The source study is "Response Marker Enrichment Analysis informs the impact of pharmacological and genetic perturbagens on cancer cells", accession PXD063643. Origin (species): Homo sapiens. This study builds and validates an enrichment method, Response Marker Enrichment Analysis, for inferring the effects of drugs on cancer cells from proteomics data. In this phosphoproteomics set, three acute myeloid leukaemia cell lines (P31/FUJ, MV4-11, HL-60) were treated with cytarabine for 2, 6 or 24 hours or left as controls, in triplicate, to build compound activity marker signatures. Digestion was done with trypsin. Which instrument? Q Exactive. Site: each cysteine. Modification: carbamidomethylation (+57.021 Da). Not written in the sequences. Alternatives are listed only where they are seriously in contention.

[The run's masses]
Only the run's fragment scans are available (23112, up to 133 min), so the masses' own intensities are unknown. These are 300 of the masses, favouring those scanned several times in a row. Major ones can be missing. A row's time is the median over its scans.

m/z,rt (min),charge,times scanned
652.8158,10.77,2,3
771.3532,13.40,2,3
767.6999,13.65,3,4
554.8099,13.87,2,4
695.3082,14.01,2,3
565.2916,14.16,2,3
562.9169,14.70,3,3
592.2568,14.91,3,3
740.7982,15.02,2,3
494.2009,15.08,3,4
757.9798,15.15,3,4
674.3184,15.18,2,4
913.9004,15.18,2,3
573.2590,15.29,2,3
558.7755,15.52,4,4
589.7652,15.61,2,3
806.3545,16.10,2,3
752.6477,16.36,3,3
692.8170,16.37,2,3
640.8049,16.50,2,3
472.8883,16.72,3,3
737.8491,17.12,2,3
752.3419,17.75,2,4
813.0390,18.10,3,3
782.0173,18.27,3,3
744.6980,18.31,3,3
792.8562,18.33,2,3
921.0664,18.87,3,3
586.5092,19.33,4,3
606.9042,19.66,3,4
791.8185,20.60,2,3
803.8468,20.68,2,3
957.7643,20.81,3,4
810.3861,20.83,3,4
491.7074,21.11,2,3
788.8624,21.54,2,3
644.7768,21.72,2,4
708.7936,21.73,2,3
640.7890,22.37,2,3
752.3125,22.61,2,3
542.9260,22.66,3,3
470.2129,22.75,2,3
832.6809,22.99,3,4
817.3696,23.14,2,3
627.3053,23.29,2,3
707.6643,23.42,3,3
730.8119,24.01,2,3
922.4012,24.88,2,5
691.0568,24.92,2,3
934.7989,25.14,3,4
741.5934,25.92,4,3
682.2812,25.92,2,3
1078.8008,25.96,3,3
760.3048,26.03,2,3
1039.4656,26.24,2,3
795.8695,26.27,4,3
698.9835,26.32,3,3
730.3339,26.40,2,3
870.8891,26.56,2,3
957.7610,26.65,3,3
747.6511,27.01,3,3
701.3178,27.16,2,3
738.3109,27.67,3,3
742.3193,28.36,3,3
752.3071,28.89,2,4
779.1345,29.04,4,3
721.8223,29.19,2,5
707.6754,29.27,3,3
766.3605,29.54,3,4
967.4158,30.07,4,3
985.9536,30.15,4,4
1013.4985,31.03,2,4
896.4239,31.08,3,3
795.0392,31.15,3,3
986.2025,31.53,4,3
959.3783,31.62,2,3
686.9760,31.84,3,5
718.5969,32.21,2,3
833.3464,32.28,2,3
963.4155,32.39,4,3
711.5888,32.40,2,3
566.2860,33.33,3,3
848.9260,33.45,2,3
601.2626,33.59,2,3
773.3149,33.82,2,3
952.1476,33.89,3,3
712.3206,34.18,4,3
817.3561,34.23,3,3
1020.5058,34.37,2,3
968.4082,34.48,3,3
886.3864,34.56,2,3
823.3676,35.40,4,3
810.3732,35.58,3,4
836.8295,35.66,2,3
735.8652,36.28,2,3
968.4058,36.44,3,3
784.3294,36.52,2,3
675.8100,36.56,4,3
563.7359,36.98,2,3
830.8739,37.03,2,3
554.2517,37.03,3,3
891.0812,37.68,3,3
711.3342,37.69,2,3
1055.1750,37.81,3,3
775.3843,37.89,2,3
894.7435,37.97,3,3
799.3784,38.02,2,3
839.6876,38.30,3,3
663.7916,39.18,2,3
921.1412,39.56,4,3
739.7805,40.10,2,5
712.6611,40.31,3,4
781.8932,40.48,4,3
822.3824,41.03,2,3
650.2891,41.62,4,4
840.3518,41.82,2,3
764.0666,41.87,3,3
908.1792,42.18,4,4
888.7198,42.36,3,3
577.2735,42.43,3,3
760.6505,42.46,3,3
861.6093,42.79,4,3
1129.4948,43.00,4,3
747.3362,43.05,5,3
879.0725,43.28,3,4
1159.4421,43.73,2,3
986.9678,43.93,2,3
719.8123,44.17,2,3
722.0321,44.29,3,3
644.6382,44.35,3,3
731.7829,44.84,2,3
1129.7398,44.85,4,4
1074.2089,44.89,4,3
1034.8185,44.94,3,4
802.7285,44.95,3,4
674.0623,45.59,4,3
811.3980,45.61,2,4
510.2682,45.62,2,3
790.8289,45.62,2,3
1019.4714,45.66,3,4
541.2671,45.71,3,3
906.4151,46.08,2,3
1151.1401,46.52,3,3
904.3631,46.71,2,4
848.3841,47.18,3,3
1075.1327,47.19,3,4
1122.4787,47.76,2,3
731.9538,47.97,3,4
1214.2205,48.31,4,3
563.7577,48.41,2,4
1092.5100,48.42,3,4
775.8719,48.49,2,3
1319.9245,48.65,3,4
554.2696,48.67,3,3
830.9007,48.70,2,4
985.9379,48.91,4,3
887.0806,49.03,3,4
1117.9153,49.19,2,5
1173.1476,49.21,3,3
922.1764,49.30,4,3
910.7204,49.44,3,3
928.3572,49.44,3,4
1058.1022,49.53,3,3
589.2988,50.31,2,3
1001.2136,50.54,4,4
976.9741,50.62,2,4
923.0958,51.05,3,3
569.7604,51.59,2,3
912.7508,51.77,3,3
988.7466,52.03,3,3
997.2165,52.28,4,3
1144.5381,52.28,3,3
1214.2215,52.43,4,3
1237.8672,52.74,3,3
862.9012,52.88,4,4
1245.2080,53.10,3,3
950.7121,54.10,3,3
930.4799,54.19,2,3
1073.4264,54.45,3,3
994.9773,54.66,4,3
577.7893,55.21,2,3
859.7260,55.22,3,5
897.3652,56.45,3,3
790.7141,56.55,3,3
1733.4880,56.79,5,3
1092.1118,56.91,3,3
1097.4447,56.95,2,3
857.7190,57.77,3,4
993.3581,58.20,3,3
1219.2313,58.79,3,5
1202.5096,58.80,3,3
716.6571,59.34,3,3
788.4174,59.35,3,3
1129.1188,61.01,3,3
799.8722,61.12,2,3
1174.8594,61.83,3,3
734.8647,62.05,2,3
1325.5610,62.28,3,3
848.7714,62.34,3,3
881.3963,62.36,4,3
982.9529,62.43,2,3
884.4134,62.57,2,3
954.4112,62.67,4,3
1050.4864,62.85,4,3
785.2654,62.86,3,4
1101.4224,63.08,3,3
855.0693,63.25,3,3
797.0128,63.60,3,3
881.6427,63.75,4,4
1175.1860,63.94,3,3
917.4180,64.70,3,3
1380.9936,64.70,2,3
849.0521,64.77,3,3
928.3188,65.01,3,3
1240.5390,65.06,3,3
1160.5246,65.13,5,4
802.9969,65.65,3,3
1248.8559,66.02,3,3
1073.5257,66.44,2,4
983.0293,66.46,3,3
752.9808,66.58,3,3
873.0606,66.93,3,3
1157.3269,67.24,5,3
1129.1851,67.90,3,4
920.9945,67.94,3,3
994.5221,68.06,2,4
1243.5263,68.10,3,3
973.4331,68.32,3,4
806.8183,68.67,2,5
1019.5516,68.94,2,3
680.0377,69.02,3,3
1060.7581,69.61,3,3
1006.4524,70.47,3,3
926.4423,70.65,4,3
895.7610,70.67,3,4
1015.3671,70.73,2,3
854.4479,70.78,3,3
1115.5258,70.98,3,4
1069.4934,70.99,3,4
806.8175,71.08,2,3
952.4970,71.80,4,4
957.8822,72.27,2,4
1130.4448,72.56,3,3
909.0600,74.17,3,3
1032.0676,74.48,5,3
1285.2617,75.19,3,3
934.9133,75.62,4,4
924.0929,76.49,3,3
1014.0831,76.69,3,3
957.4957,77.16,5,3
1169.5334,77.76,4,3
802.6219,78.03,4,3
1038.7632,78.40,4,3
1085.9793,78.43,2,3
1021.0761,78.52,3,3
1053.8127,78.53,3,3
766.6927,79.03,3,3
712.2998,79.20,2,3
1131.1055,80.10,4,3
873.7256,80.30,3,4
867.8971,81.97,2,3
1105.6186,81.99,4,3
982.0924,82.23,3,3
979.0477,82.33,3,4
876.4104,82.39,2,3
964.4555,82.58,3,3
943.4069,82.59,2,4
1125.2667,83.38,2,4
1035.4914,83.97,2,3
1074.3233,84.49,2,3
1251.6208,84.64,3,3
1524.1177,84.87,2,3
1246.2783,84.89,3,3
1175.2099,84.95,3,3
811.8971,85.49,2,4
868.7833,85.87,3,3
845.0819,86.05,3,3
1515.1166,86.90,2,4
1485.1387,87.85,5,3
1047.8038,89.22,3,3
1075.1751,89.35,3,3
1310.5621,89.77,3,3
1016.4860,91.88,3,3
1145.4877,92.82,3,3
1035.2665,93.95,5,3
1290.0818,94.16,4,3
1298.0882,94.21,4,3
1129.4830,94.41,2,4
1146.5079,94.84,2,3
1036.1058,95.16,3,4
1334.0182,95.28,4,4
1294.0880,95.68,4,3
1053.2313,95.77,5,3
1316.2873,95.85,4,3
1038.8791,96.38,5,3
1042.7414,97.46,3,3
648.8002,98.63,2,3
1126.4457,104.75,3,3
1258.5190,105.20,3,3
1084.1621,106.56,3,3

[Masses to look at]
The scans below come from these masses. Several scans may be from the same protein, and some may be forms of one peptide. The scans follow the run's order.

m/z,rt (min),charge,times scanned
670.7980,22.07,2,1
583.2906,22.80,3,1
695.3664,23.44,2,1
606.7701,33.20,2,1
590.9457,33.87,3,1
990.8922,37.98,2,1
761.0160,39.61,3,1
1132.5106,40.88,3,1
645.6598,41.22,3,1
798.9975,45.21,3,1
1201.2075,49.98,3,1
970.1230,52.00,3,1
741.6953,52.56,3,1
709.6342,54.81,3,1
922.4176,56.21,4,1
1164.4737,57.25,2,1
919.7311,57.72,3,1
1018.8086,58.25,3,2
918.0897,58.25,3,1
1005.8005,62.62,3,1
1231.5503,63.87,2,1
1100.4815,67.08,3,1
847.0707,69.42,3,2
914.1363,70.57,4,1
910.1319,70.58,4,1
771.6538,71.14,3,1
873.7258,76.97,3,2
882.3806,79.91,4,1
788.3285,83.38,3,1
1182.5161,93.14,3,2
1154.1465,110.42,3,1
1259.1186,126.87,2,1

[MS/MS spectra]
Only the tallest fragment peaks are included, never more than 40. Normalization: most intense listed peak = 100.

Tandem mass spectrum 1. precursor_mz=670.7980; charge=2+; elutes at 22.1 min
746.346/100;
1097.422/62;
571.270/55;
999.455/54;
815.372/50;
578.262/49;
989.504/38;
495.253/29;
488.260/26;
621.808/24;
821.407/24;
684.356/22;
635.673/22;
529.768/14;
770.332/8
Fragment matches: 571.27 (y5) | 684.36 (y6 +L) | 821.41 (y7 +H) | 989.50 (y9 +PA) | 495.25 (y9^2) | 770.33 (b7) | 1097.42 (b10 +PDD) | 529.77 (y10-H3PO4^2) | 999.46 (b10-H3PO4) | 621.81 (p-H3PO4^2)
Possible peptides: {"SPS[Phospho]PAHLPDDPK": 0.80, "S[Phospho]PSPAHLPDDPK": 0.15}
Protein: La-related protein 4B (LARP4B, Q92615)

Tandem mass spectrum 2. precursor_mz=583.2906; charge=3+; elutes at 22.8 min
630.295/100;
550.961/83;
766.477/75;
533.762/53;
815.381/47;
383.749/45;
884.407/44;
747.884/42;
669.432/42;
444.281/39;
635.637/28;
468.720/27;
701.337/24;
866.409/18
Fragment matches: 444.28 (y4) | 669.43 (y6 +PK) | 766.48 (y7 +P) | 383.75 (y7^2) | 630.30 (b6) | 701.34 (b7 +A) | 815.38 (b8 +N) | 884.41 (b9-H3PO4)
Possible peptides: {"RVGMADANS[Phospho]PPKPLSK": 0.90}
Protein: DNA (cytosine-5)-methyltransferase 1 (DNMT1, P26358)

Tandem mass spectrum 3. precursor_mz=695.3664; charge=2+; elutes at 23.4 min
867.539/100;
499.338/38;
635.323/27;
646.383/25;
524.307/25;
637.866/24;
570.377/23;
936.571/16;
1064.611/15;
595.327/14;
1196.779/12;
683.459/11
Fragment matches: 499.34 (y4) | 570.38 (y5 +A) | 683.46 (y6 +L) | 867.54 (y8 +PS) | 936.57 (y9-H3PO4) | 1064.61 (y10-H3PO4) | 646.38 (p-H3PO4^2)
Possible peptides: {"LNQS[Phospho]PSLAPVKR": 0.99}
Protein: Activity-dependent neuroprotector homeobox protein (ADNP, Q9H2P0)

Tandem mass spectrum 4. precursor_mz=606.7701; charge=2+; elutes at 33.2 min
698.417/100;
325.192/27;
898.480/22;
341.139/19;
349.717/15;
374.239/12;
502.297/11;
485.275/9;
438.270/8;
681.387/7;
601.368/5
Fragment matches: 374.24 (y3 +LNK) | 502.30 (y4 +Q) | 601.37 (y5 +V) | 698.42 (y6 +P) | 349.72 (y6^2) | 485.28 (y4-NH3) | 681.39 (y6-NH3) | 898.48 (y8-H3PO4) | 438.27 (internal PVQL)
Possible peptides: {"SES[Phospho]MPVQLNK": 0.85, "S[Phospho]ESMPVQLNK": 0.10}
Protein: TBC1 domain family member 5 (TBC1D5, Q92609)

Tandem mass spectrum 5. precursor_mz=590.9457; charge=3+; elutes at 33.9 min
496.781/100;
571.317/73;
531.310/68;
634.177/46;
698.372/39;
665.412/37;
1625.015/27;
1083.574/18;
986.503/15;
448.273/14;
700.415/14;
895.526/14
Fragment matches: 571.32 (y5) | 895.53 (y8 +PVK) | 448.27 (y8^2) | 531.31 (y10-H3PO4^2) | 698.37 (y13-H3PO4^2)
Possible peptides: {"NYGYNPS[Phospho]PVKPEGLR": 0.90}
Protein: Histone-lysine N-methyltransferase SETDB1 (SETDB1, Q15047)

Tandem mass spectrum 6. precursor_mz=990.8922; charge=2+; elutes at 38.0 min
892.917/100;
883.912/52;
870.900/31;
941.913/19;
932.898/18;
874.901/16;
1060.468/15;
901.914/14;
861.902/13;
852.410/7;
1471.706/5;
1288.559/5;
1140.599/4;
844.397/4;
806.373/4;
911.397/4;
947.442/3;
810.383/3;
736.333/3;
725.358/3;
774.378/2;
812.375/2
Fragment matches: 844.40 (y7) | 1060.47 (y9 +SE) | 1288.56 (y11 +LD) | 941.91 (p-H3PO4^2)
Possible peptides: {"RTS[Phospho]S[Phospho]TLDSEGTFNSYR": 0.10, "RTS[Phospho]ST[Phospho]LDSEGTFNSYR": 0.10, "RT[Phospho]S[Phospho]STLDSEGTFNSYR": 0.10, "RTSS[Phospho]T[Phospho]LDSEGTFNSYR": 0.10}
Protein: TBC1 domain family member 5 (TBC1D5, Q92609), if the peptide is right

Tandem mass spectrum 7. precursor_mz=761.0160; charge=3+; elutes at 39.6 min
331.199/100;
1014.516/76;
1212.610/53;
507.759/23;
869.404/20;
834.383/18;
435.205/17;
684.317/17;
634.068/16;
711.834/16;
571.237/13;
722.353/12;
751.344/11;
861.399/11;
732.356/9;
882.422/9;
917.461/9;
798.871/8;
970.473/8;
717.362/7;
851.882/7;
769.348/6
Fragment matches: 331.20 (y3 +PSK) | 917.46 (y9) | 1014.52 (y10 +P) | 507.76 (y10^2) | 1212.61 (y12 +PT) | 732.36 (b7-H3PO4) | 970.47 (b9-H3PO4) | 798.87 (b15-H3PO4^2) | 834.38 (b16-H3PO4^2) | 571.24 (internal PSEDAA)
Possible peptides: {"S[Phospho]PSTTYLHTPTPSEDAAIPSK selected as M+1": 0.90}
Protein: Chromatin assembly factor 1 subunit A (CHAF1A, Q13111)

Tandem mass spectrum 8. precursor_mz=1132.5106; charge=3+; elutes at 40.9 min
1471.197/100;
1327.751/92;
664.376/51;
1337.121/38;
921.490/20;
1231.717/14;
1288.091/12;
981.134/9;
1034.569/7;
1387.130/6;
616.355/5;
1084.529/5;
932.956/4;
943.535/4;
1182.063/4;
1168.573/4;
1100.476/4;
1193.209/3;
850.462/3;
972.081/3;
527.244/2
Fragment matches: 850.46 (y7) | 921.49 (y8 +A) | 1034.57 (y9 +I) | 1327.75 (y12 +PPV) | 664.38 (y12^2) | 527.24 (b6) | 1084.53 (b11)
Possible peptides: {"GTEAPAVVTEEEDDDEET[Phospho]APPVIAPRPDHTK": 0.35, "GTEAPAVVT[Phospho]EEEDDDEETAPPVIAPRPDHTK": 0.25}
Protein: Serine/threonine-protein kinase PAK 2 (PAK2, Q13177), if the peptide is right

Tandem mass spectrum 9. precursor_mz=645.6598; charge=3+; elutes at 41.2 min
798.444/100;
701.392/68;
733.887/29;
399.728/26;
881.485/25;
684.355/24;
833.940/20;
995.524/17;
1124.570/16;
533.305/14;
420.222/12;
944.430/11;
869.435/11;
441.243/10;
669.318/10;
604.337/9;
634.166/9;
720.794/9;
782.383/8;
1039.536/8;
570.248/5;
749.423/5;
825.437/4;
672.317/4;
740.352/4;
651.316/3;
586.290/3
Fragment matches: 420.22 (y4) | 533.31 (y5 +L) | 604.34 (y6 +A) | 701.39 (y7 +P) | 798.44 (y8 +P) | 399.73 (y8^2) | 684.36 (y7-NH3) | 881.49 (y9-H3PO4) | 441.24 (y9-H3PO4^2) | 995.52 (y10-H3PO4) | 1124.57 (y11-H3PO4) | 733.89 (y14-H3PO4^2) | 833.94 (y16-H3PO4^2) | 825.44 (b8-NH3) | 1039.54 (b10-H3PO4)
Possible peptides: {"GLSLVDKENT[Phospho]PPALSGTR": 0.99}
Protein: Ribonucleoside-diphosphate reductase subunit M2 (RRM2, P31350)

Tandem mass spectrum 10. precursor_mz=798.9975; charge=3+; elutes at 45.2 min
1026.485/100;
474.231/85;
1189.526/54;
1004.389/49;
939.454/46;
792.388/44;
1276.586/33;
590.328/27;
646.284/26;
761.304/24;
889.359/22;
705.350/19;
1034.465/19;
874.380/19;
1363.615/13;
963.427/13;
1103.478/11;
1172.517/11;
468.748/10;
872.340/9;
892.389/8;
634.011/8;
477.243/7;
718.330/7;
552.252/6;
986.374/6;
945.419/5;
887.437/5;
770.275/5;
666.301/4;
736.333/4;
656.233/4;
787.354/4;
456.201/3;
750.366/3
Fragment matches: 474.23 (y4) | 646.28 (y6 +GD) | 761.30 (y7 +D) | 889.36 (y8 +Q) | 1004.39 (y9 +D) | 1103.48 (y10 +V) | 872.34 (y8-NH3) | 986.37 (y9-H2O)
Possible peptides: {"LT[Phospho]PLPEDNSMNVDQDGDPSDR": 0.55, "LTPLPEDNS[Phospho]MNVDQDGDPSDR": 0.35}
Protein: DNA-dependent protein kinase catalytic subunit (PRKDC, P78527)

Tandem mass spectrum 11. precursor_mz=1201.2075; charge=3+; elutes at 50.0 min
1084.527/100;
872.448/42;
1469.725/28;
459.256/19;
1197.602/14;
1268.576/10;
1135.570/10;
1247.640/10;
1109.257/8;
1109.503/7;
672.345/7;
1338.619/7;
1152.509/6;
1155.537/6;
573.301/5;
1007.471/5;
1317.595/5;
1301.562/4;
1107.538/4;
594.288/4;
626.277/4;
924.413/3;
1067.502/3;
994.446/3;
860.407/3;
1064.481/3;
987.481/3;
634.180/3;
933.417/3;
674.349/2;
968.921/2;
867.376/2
Fragment matches: 459.26 (y5) | 573.30 (y6 +N) | 674.35 (y7 +T) | 872.45 (y9 +PT) | 987.48 (y10 +D) | 1084.53 (y11 +P) | 1197.60 (y12 +L) | 1469.73 (y15 +SGQ) | 1007.47 (b8) | 1064.48 (b9 +G) | 1067.50 (y11-NH3) | 860.41 (b7-H2O) | 626.28 (internal PDPTTN)
Possible peptides: {"YTLENKEEGS[Phospho]LSDTEADAVSGQLPDPTTNPSAGK": 0.40, "YTLENKEEGSLS[Phospho]DTEADAVSGQLPDPTTNPSAGK": 0.30, "YTLENKEEGSLSDT[Phospho]EADAVSGQLPDPTTNPSAGK": 0.15}
Protein: Leucine-rich repeat-containing protein 47 (LRRC47, Q8N1G4)

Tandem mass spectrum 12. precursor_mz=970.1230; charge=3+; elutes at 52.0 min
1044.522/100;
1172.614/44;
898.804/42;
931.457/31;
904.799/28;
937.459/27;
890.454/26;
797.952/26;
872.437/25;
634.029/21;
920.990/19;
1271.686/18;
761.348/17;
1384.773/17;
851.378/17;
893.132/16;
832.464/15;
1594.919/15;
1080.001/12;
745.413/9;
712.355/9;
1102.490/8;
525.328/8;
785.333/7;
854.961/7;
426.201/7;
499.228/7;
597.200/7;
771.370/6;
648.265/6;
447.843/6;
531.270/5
Fragment matches: 745.41 (y6) | 1044.52 (y9 +PSD) | 1172.61 (y10 +K) | 1271.69 (y11 +V) | 1384.77 (y12 +L) | 1594.92 (y14 +PL) | 797.95 (y14^2) | 597.20 (b5) | 832.46 (y15-H3PO4^2) | 872.44 (y15-H2O^2) | 499.23 (b5-H3PO4) | 851.38 (b8-H3PO4) | 937.46 (p-H3PO4^3)
Possible peptides: {"RT[Phospho]GSDHTNPTS[Phospho]PLLVKPSDLLEENK": 0.45, "RTGS[Phospho]DHTNPTS[Phospho]PLLVKPSDLLEENK": 0.40, "RTGSDHT[Phospho]NPTS[Phospho]PLLVKPSDLLEENK": 0.05}
Protein: RalBP1-associated Eps domain-containing protein 1 (REPS1, Q96D71)

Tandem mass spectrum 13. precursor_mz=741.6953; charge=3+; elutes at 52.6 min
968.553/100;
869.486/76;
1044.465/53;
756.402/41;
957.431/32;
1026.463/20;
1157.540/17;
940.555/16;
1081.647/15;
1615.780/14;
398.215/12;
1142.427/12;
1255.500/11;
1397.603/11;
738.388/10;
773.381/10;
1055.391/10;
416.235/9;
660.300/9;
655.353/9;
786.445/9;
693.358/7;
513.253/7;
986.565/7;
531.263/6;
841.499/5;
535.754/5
Fragment matches: 660.30 (y6) | 773.38 (y7 +L) | 1055.39 (y9 +S[Phospho]D) | 1142.43 (y10 +S) | 1255.50 (y11 +L) | 655.35 (b5) | 756.40 (b6 +T) | 869.49 (b7 +L) | 968.55 (b8 +V) | 1081.65 (b9 +L) | 398.22 (y4-H2O) | 957.43 (y9-H3PO4) | 1044.47 (y10-H3PO4) | 1157.54 (y11-H3PO4) | 738.39 (b6-H2O) | 940.56 (a8)
Possible peptides: {"RQQLETLVLSS[Phospho]DLEDGSPR": 0.75, "RQQLETLVLSSDLEDGS[Phospho]PR": 0.10}
Protein: Caspase recruitment domain-containing protein 9 (CARD9, Q9H257)

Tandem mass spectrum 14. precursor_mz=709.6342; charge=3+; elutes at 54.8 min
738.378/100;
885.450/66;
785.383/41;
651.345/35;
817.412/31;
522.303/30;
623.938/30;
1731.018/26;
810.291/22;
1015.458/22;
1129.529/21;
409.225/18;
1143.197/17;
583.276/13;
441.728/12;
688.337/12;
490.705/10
Fragment matches: 522.30 (y4) | 651.35 (y5 +E) | 738.38 (y6 +S) | 885.45 (y7 +F) | 1129.53 (y9 +DE) | 810.29 (b6) | 583.28 (b5-H3PO4)
Possible peptides: {"RWS[Phospho]GNESTDEFSELSFR": 0.98}
Protein: Leucine-rich repeat and calponin homology domain-containing protein 4 (LRCH4, O75427)

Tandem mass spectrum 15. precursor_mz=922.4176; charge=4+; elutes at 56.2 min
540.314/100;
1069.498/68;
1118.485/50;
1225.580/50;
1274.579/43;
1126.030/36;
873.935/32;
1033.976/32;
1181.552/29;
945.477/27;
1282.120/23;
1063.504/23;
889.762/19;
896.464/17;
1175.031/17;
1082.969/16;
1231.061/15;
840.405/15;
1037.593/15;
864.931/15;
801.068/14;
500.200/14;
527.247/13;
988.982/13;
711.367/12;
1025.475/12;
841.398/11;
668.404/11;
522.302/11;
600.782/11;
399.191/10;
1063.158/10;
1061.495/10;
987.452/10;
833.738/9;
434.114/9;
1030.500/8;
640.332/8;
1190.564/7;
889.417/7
Fragment matches: 540.31 (y5) | 668.40 (y6 +K) | 1082.97 (y18^2) | 1118.49 (y19^2 +A) | 1175.03 (y20^2 +I) | 1274.58 (y22^2 +AQ) | 1063.16 (y28^3) | 500.20 (b4) | 1033.98 (y18-H3PO4^2) | 1069.50 (y19-H3PO4^2) | 1126.03 (y20-H3PO4^2) | 1225.58 (y22-H3PO4^2) | 1282.12 (y23-H3PO4^2) | 399.19 (internal EPTA) | 527.25 (internal PTAEQ) | 640.33 (internal PTAEQL)
Possible peptides: {"[Acetyl]-AEQEPTAEQLAQIAAENEEDEHS[Phospho]VNYKPPAQK": 0.90}
Protein: Rho GDP-dissociation inhibitor 1 (ARHGDIA, P52565)

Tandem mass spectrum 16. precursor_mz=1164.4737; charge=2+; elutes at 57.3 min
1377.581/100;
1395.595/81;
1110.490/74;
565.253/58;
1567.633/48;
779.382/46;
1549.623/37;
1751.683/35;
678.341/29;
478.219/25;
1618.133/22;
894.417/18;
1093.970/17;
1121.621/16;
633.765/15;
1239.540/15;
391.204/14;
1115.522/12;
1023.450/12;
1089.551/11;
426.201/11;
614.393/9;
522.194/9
Fragment matches: 478.22 (y4) | 565.25 (y5 +S) | 678.34 (y6 +L) | 779.38 (y7 +T) | 894.42 (y8 +D) | 1023.45 (y9 +E) | 1110.49 (y10 +S) | 1239.54 (y11 +E) | 1395.60 (y13-H3PO4) | 1567.63 (y15-H3PO4)
Possible peptides: {"LSLFSDGDSS[Phospho]ESEDTLSSSER": 0.70, "LSLFSDGDS[Phospho]SESEDTLSSSER": 0.30}
Protein: Serine/threonine-protein kinase VRK3 (VRK3, Q8IV63)

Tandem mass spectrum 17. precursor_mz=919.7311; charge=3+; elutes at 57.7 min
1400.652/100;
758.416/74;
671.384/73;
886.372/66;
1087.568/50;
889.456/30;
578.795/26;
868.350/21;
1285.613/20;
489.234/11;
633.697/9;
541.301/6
Fragment matches: 671.38 (y6) | 758.42 (y7 +S) | 889.46 (y8 +M) | 578.80 (y11-H3PO4^2) | 1285.61 (y12-H3PO4) | 1400.65 (y13-H3PO4) | 868.35 (b9-H2O) | 489.23 (internal PYID)
Possible peptides: {"GPPEGSETMPYIDES[Phospho]PTMSPQLSAR": 0.90}
Protein: Active breakpoint cluster region-related protein (ABR, Q12979)

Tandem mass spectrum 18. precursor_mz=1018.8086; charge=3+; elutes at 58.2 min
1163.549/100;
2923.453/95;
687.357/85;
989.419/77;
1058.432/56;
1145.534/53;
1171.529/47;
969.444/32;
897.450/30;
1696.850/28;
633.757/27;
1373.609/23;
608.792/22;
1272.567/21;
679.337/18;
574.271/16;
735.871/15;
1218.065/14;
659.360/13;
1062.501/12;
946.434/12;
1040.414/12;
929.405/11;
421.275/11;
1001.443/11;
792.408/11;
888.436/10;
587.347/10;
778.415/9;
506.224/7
Fragment matches: 506.22 (y4) | 989.42 (y8) | 946.43 (y16^2) | 574.27 (b5) | 687.36 (b6 +I) | 1062.50 (b9 +PDY) | 1163.55 (b10 +T) | 679.34 (b12^2 +PP) | 735.87 (b13^2 +L) | 792.41 (b14^2 +L) | 1058.43 (y9-H3PO4) | 1171.53 (y10-H3PO4) | 1272.57 (y11-H3PO4) | 1373.61 (y12-H3PO4) | 1696.85 (y15-H3PO4) | 897.45 (y16-H3PO4^2) | 1145.53 (b10-H2O) | 659.36 (a6)
Possible peptides: {"AHLDHIPDYTPPLLTTIS[Phospho]PEQESDER": 0.99}
Protein: CLK4-associating serine/arginine rich protein (CLASRP, Q8N2M8)

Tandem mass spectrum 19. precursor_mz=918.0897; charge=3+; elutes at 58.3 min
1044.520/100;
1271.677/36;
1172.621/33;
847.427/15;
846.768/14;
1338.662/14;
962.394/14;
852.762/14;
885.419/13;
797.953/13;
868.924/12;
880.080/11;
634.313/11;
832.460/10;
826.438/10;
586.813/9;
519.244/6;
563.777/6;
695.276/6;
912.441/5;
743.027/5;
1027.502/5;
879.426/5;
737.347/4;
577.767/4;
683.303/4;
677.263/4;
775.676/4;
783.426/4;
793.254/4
Fragment matches: 519.24 (y4) | 1044.52 (y9) | 1172.62 (y10 +K) | 586.81 (y10^2) | 1271.68 (y11 +V) | 797.95 (y14^2 +PLL) | 793.25 (b7) | 1027.50 (y9-NH3) | 832.46 (y15-H3PO4^2) | 695.28 (b7-H3PO4)
Possible peptides: {"TGS[Phospho]DHTNPTS[Phospho]PLLVKPSDLLEENK": 0.40, "T[Phospho]GSDHTNPTS[Phospho]PLLVKPSDLLEENK": 0.20, "TGSDHT[Phospho]NPTS[Phospho]PLLVKPSDLLEENK": 0.20}
Protein: RalBP1-associated Eps domain-containing protein 1 (REPS1, Q96D71), if the peptide is right

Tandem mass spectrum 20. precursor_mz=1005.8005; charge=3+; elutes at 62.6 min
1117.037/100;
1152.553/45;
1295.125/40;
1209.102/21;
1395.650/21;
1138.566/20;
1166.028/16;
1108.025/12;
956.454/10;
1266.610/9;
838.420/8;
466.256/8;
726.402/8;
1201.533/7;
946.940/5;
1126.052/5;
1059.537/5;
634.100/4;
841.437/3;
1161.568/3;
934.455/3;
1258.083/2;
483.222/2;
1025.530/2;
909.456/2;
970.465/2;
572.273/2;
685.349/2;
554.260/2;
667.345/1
Fragment matches: 466.26 (y4) | 726.40 (y6 +LF) | 841.44 (y7 +D) | 970.47 (y8 +E) | 1138.57 (y10 +PA) | 1395.65 (y12 +PC) | 1166.03 (y20^2) | 1201.53 (y21^2 +A) | 1258.08 (y22^2 +L) | 685.35 (b8) | 1025.53 (b11 +PSR) | 946.94 (y17-H3PO4^2) | 1117.04 (y20-H3PO4^2) | 1152.55 (y21-H3PO4^2) | 1209.10 (y22-H3PO4^2) | 1266.61 (y23-H3PO4^2) | 1295.13 (y24-H3PO4^2) | 483.22 (b6-H2O) | 667.35 (b8-H2O)
Possible peptides: {"GSALGDLAPSRPPSFS[Phospho]PCPAEDLFPGHR": 0.75, "GSALGDLAPSRPPS[Phospho]FSPCPAEDLFPGHR": 0.15}
Protein: Leucine-rich repeat and calponin homology domain-containing protein 4 (LRCH4, O75427)

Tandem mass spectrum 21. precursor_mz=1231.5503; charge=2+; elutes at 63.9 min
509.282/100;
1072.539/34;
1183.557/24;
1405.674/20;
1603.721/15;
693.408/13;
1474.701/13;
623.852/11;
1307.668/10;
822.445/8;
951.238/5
Fragment matches: 509.28 (y4) | 693.41 (y6 +AL) | 822.45 (y7 +E) | 1072.54 (y9 +SY) | 1405.67 (y12 +GFE) | 1474.70 (y13-H3PO4) | 1603.72 (y14-H3PO4)
Possible peptides: {"LSIFDANES[Phospho]GFESYEALPQHK": 0.65, "LS[Phospho]IFDANESGFESYEALPQHK": 0.25}
Protein: DNA (cytosine-5)-methyltransferase 1 (DNMT1, P26358)

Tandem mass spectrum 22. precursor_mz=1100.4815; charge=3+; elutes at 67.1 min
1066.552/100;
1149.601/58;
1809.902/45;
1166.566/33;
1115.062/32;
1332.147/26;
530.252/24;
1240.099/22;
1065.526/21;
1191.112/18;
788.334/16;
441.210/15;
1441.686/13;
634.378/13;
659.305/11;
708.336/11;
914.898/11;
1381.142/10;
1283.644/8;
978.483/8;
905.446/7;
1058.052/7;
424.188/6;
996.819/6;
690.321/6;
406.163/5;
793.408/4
Fragment matches: 793.41 (y7) | 978.48 (y9 +AN) | 1065.53 (y10 +S) | 1166.57 (y11 +T) | 1441.69 (y13 +FQ) | 1809.90 (y17) | 905.45 (y17^2) | 1066.55 (y20^2 +PPK) | 1381.14 (y25^2) | 1058.05 (y20-NH3^2) | 1149.60 (y22-H3PO4^2) | 1240.10 (y23-H3PO4^2) | 1332.15 (y25-H3PO4^2) | 441.21 (b5-H3PO4)
Possible peptides: {"GS[Phospho]VSQPST[Phospho]PS[Phospho]PPKPTGIFQTSANSSFEPVK": 0.50, "GSVS[Phospho]QPST[Phospho]PS[Phospho]PPKPTGIFQTSANSSFEPVK": 0.30}
Protein: Protein transport protein Sec16A (SEC16A, O15027), if the peptide is right

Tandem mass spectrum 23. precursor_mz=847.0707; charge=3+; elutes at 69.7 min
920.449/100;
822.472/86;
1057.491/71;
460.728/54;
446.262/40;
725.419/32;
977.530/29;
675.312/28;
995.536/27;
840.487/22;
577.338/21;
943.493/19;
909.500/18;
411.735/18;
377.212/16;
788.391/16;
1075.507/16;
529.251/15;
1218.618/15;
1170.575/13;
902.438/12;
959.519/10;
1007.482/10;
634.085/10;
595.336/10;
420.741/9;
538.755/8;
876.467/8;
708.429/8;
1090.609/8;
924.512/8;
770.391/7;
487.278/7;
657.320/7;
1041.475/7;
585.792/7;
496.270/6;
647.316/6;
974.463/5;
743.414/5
Fragment matches: 446.26 (y4) | 920.45 (y8) | 460.73 (y8^2) | 1007.48 (y9 +S) | 675.31 (b6) | 788.39 (b7 +L) | 974.46 (b9 +EG) | 1075.51 (b10 +T) | 725.42 (y7-H3PO4) | 822.47 (y8-H3PO4) | 902.44 (y8-H2O) | 909.50 (y9-H3PO4) | 538.76 (y10-H2O^2) | 577.34 (b6-H3PO4) | 770.39 (b7-H2O) | 977.53 (b10-H3PO4) | 1057.49 (b10-H2O) | 1090.61 (b11-H3PO4) | 1170.58 (b11-H2O) | 647.32 (a6)
Possible peptides: {"T[Phospho]PSPLVLEGTIEQSSPPLS[Phospho]PTTK": 0.65, "TPS[Phospho]PLVLEGTIEQSSPPLS[Phospho]PTTK": 0.20}
Protein: Lymphocyte-specific protein 1 (LSP1, P33241)

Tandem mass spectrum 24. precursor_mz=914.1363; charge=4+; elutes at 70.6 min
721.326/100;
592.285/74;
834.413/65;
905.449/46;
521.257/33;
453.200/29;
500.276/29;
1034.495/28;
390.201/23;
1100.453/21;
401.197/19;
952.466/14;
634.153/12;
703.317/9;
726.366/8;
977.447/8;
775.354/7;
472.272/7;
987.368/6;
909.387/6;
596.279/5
Fragment matches: 521.26 (y4) | 592.29 (y5 +A) | 721.33 (y6 +E) | 834.41 (y7 +L) | 905.45 (y8 +A) | 1034.50 (y9 +E) | 500.28 (b5) | 726.37 (b7 +PE) | 952.47 (b9 +PE) | 703.32 (y6-H2O) | 472.27 (a5) | 453.20 (internal PEPE)
Possible peptides: {"VTDALPEPEPPGAM[Oxidation]AAS[Phospho]EDEEEEEEALEAMQSR": 0.90}
Protein: Charged multivesicular body protein 3 (CHMP3, Q9Y3E7)

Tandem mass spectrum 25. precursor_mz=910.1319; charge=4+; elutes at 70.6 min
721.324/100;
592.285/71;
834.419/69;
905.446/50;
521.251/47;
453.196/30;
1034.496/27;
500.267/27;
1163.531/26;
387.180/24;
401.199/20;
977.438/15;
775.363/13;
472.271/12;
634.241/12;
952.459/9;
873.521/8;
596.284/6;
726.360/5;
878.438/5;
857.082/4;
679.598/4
Relative to scan 24, this peptide measures about 16.02 Da lighter. Shared peaks include scan 24's b7, b9, y4, y5, y6, y7, y8 and y9.
Fragment matches: 521.25 (y4) | 592.29 (y5 +A) | 721.32 (y6 +E) | 834.42 (y7 +L) | 905.45 (y8 +A) | 1034.50 (y9 +E) | 1163.53 (y10 +E) | 387.18 (b4) | 500.27 (b5 +L) | 726.36 (b7 +PE) | 952.46 (b9 +PE) | 472.27 (a5) | 401.20 (internal TDAL) | 453.20 (internal PEPE)
Possible peptides: {"VTDALPEPEPPGAMAAS[Phospho]EDEEEEEEALEAMQSR": 0.90}
Protein: Charged multivesicular body protein 3 (CHMP3, Q9Y3E7)

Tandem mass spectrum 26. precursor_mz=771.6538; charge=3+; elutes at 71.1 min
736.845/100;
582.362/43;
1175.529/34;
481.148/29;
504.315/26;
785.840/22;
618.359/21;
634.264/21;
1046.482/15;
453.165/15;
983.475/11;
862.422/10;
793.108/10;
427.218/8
Fragment matches: 504.32 (y4) | 618.36 (y5 +N) | 862.42 (y7 +ED) | 785.84 (y13^2) | 481.15 (b4) | 1046.48 (y9-H3PO4) | 1175.53 (y10-H3PO4) | 736.85 (y13-H3PO4^2) | 427.22 (internal PSLE)
Possible peptides: {"DSDYVYPSLES[Phospho]DEDNPIFK": 0.80, "DSDYVYPS[Phospho]LESDEDNPIFK": 0.10}
Protein: Lysine-specific demethylase PHF2 (PHF2, O75151)

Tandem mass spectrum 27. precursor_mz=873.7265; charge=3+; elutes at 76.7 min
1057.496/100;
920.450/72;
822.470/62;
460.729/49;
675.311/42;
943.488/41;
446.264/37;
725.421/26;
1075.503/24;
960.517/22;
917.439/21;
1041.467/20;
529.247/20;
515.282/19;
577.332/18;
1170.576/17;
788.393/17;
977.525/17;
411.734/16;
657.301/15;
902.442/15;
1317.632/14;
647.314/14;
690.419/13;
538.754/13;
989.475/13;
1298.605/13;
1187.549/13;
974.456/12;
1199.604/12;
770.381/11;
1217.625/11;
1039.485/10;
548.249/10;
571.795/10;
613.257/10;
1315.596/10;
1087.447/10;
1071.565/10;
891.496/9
Fragment matches: 446.26 (y4) | 613.26 (y5 +S[Phospho]) | 920.45 (y8 +PPL) | 460.73 (y8^2) | 1087.45 (y9 +S[Phospho]) | 675.31 (b6) | 788.39 (b7 +L) | 917.44 (b8 +E) | 974.46 (b9 +G) | 1075.50 (b10 +T) | 1317.63 (b12 +IE) | 515.28 (y5-H3PO4) | 725.42 (y7-H3PO4) | 822.47 (y8-H3PO4) | 902.44 (y8-H2O) | 411.73 (y8-H3PO4^2) | 989.48 (y9-H3PO4) | 538.75 (y10-H3PO4^2) | 577.33 (b6-H3PO4) | 657.30 (b6-H2O) | 690.42 (b7-H3PO4) | 770.38 (b7-H2O) | 977.53 (b10-H3PO4) | 1057.50 (b10-H2O) | 1170.58 (b11-H2O) | 647.31 (a6)
Possible peptides: {"TPS[Phospho]PLVLEGTIEQSS[Phospho]PPLS[Phospho]PTTK": 0.80, "T[Phospho]PSPLVLEGTIEQSS[Phospho]PPLS[Phospho]PTTK": 0.15}
Protein: Lymphocyte-specific protein 1 (LSP1, P33241)

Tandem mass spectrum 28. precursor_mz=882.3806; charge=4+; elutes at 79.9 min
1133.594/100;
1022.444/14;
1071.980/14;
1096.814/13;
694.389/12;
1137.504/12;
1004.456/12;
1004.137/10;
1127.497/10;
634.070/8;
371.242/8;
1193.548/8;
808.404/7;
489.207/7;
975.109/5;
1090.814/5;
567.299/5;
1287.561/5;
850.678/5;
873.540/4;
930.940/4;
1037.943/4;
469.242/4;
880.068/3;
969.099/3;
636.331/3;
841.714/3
Fragment matches: 694.39 (y6) | 1133.59 (y10) | 567.30 (y10^2) | 808.40 (y14^2) | 1090.81 (y27^3) | 1022.44 (y18-H3PO4^2) | 1071.98 (y19-H3PO4^2) | 489.21 (b4-H2O)
Possible peptides: {"[Acetyl]-VDYSVWDHIEVS[Phospho]DDEDETHPNIDTASLFR": 0.45, "[Acetyl]-VDYSVWDHIEVSDDEDET[Phospho]HPNIDTASLFR": 0.05, "[Acetyl]-VDYS[Phospho]VWDHIEVSDDEDETHPNIDTASLFR": 0.05}
Protein: Hsp90 co-chaperone Cdc37 (CDC37, Q16543), if the peptide is right

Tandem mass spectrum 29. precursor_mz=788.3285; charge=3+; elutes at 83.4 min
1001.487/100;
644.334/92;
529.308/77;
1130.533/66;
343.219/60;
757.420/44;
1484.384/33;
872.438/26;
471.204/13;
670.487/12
Fragment matches: 529.31 (y5) | 644.33 (y6 +D) | 757.42 (y7 +L) | 872.44 (y8 +D) | 1001.49 (y9 +E) | 1130.53 (y10 +E)
Possible peptides: {"[Acetyl]-MLTDS[Phospho]GGGGTSFEEDLDSVAPR": 0.35, "[Acetyl]-MLTDSGGGGT[Phospho]SFEEDLDSVAPR": 0.20, "[Acetyl]-MLT[Phospho]DSGGGGTSFEEDLDSVAPR": 0.20, "[Acetyl]-MLTDSGGGGTS[Phospho]FEEDLDSVAPR": 0.20}
Protein: Ankyrin repeat and KH domain-containing protein 1 (ANKHD1, Q8IWZ3)

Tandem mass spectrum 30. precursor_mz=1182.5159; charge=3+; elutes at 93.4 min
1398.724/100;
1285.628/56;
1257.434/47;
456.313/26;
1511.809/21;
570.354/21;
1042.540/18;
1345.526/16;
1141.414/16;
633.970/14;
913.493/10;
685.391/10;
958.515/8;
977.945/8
Fragment matches: 456.31 (y4) | 570.35 (y5 +N) | 685.39 (y6 +D) | 913.49 (y8 +DL) | 1042.54 (y9 +E) | 1285.63 (y11 +DQ) | 1398.72 (y12 +L) | 1511.81 (y13 +I) | 1345.53 (b16-H3PO4)
Possible peptides: {"TGGGGGASGSDEDEVS[Phospho]EVESFILDQEDLDNPVLK": 0.20, "TGGGGGAS[Phospho]GSDEDEVSEVESFILDQEDLDNPVLK": 0.20, "TGGGGGASGS[Phospho]DEDEVSEVESFILDQEDLDNPVLK": 0.20, "TGGGGGASGSDEDEVSEVES[Phospho]FILDQEDLDNPVLK": 0.15}
Protein: Ankyrin repeat and KH domain-containing protein 1 (ANKHD1, Q8IWZ3), if the peptide is right

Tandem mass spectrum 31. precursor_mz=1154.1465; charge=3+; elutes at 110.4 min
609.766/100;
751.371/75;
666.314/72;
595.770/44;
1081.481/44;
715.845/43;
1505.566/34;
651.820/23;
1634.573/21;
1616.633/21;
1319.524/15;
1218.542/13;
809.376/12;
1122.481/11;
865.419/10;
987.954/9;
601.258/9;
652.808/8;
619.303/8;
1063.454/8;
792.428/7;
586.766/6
Fragment matches: no assignments
Possible peptides: unknown

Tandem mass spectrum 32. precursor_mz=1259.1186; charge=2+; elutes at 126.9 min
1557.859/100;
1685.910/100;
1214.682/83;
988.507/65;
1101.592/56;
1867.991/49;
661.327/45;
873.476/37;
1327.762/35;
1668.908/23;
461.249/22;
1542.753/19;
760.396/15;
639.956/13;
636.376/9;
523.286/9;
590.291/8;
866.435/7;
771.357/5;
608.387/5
Fragment matches: 461.25 (y4) | 590.29 (y5 +E) | 661.33 (y6 +A) | 760.40 (y7 +V) | 873.48 (y8 +L) | 988.51 (y9 +D) | 1101.59 (y10 +L) | 1214.68 (y11 +L) | 1327.76 (y12 +L) | 1557.86 (y14 +TE) | 1685.91 (y15 +Q)
Possible peptides: {"SAS[Phospho]LLS[Phospho]LQTELLLDLVAEAQSR": 0.60, "S[Phospho]ASLLS[Phospho]LQTELLLDLVAEAQSR": 0.30, "S[Phospho]AS[Phospho]LLSLQTELLLDLVAEAQSR": 0.10}
Protein: G-protein-signaling modulator 3 (GPSM3, Q9Y4H4)

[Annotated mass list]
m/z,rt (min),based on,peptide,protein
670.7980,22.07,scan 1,SPS[Phospho]PAHLPDDPK (site uncertain),LARP4B
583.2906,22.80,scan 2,RVGMADANS[Phospho]PPKPLSK,DNMT1
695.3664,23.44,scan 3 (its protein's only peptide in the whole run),LNQS[Phospho]PSLAPVKR,ADNP (rests on one peptide)
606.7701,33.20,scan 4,SES[Phospho]MPVQLNK (site uncertain),TBC1D5
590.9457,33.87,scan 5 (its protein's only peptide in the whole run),NYGYNPS[Phospho]PVKPEGLR,SETDB1 (rests on one peptide)
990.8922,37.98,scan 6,RTS[Phospho]S[Phospho]TLDSEGTFNSYR (only a guess),"TBC1D5, if the peptide is right"
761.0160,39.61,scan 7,S[Phospho]PSTTYLHTPTPSEDAAIPSK selected as M+1,CHAF1A
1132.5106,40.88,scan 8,GTEAPAVVTEEEDDDEET[Phospho]APPVIAPRPDHTK (only a guess),"PAK2, if the peptide is right"
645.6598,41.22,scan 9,GLSLVDKENT[Phospho]PPALSGTR,RRM2
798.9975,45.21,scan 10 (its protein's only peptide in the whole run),LT[Phospho]PLPEDNSMNVDQDGDPSDR (site uncertain),PRKDC (rests on one peptide)
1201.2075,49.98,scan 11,YTLENKEEGS[Phospho]LSDTEADAVSGQLPDPTTNPSAGK (site uncertain),LRRC47
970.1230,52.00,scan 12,RT[Phospho]GSDHTNPTS[Phospho]PLLVKPSDLLEENK (site uncertain),REPS1
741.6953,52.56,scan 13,RQQLETLVLSS[Phospho]DLEDGSPR (site uncertain),CARD9
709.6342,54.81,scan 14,RWS[Phospho]GNESTDEFSELSFR,LRCH4
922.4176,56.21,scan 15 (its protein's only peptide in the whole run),[Acetyl]-AEQEPTAEQLAQIAAENEEDEHS[Phospho]VNYKPPAQK,ARHGDIA (rests on one peptide)
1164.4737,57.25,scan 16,LSLFSDGDSS[Phospho]ESEDTLSSSER (site uncertain),VRK3
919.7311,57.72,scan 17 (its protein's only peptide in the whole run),GPPEGSETMPYIDES[Phospho]PTMSPQLSAR,ABR (rests on one peptide)
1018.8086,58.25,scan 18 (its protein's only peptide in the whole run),AHLDHIPDYTPPLLTTIS[Phospho]PEQESDER,CLASRP (rests on one peptide)
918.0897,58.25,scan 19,TGS[Phospho]DHTNPTS[Phospho]PLLVKPSDLLEENK (only a guess),"REPS1, if the peptide is right"
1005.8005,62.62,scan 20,GSALGDLAPSRPPSFS[Phospho]PCPAEDLFPGHR (site uncertain),LRCH4
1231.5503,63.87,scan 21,LSIFDANES[Phospho]GFESYEALPQHK (site uncertain),DNMT1
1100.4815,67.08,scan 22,GS[Phospho]VSQPST[Phospho]PS[Phospho]PPKPTGIFQTSANSSFEPVK (only a guess),"SEC16A, if the peptide is right"
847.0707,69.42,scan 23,T[Phospho]PSPLVLEGTIEQSSPPLS[Phospho]PTTK (site uncertain),LSP1
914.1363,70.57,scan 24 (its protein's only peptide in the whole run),VTDALPEPEPPGAM[Oxidation]AAS[Phospho]EDEEEEEEALEAMQSR,CHMP3 (rests on one peptide)
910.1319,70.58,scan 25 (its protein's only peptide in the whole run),VTDALPEPEPPGAMAAS[Phospho]EDEEEEEEALEAMQSR,CHMP3 (rests on one peptide)
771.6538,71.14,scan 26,DSDYVYPSLES[Phospho]DEDNPIFK (site uncertain),PHF2
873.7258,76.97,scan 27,TPS[Phospho]PLVLEGTIEQSS[Phospho]PPLS[Phospho]PTTK (site uncertain),LSP1
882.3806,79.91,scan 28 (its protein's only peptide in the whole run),[Acetyl]-VDYSVWDHIEVS[Phospho]DDEDETHPNIDTASLFR (only a guess),"CDC37, if the peptide is right (rests on one peptide)"
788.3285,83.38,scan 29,[Acetyl]-MLTDS[Phospho]GGGGTSFEEDLDSVAPR (site uncertain),ANKHD1
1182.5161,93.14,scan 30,TGGGGGASGSDEDEVS[Phospho]EVESFILDQEDLDNPVLK (only a guess),"ANKHD1, if the peptide is right"
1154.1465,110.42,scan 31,no label,-
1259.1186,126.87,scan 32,SAS[Phospho]LLS[Phospho]LQTELLLDLVAEAQSR (site uncertain),GPSM3

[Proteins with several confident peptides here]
- Scans 2 and 21: 2 peptides of DNA (cytosine-5)-methyltransferase 1 (DNMT1, P26358). These scans cover residues 119-134 and 386-406 of its 1616 residues.
- Scans 14 and 20: 2 peptides of Leucine-rich repeat and calponin homology domain-containing protein 4 (LRCH4, O75427). These scans cover residues 266-293 and 311-327 of its 683 residues.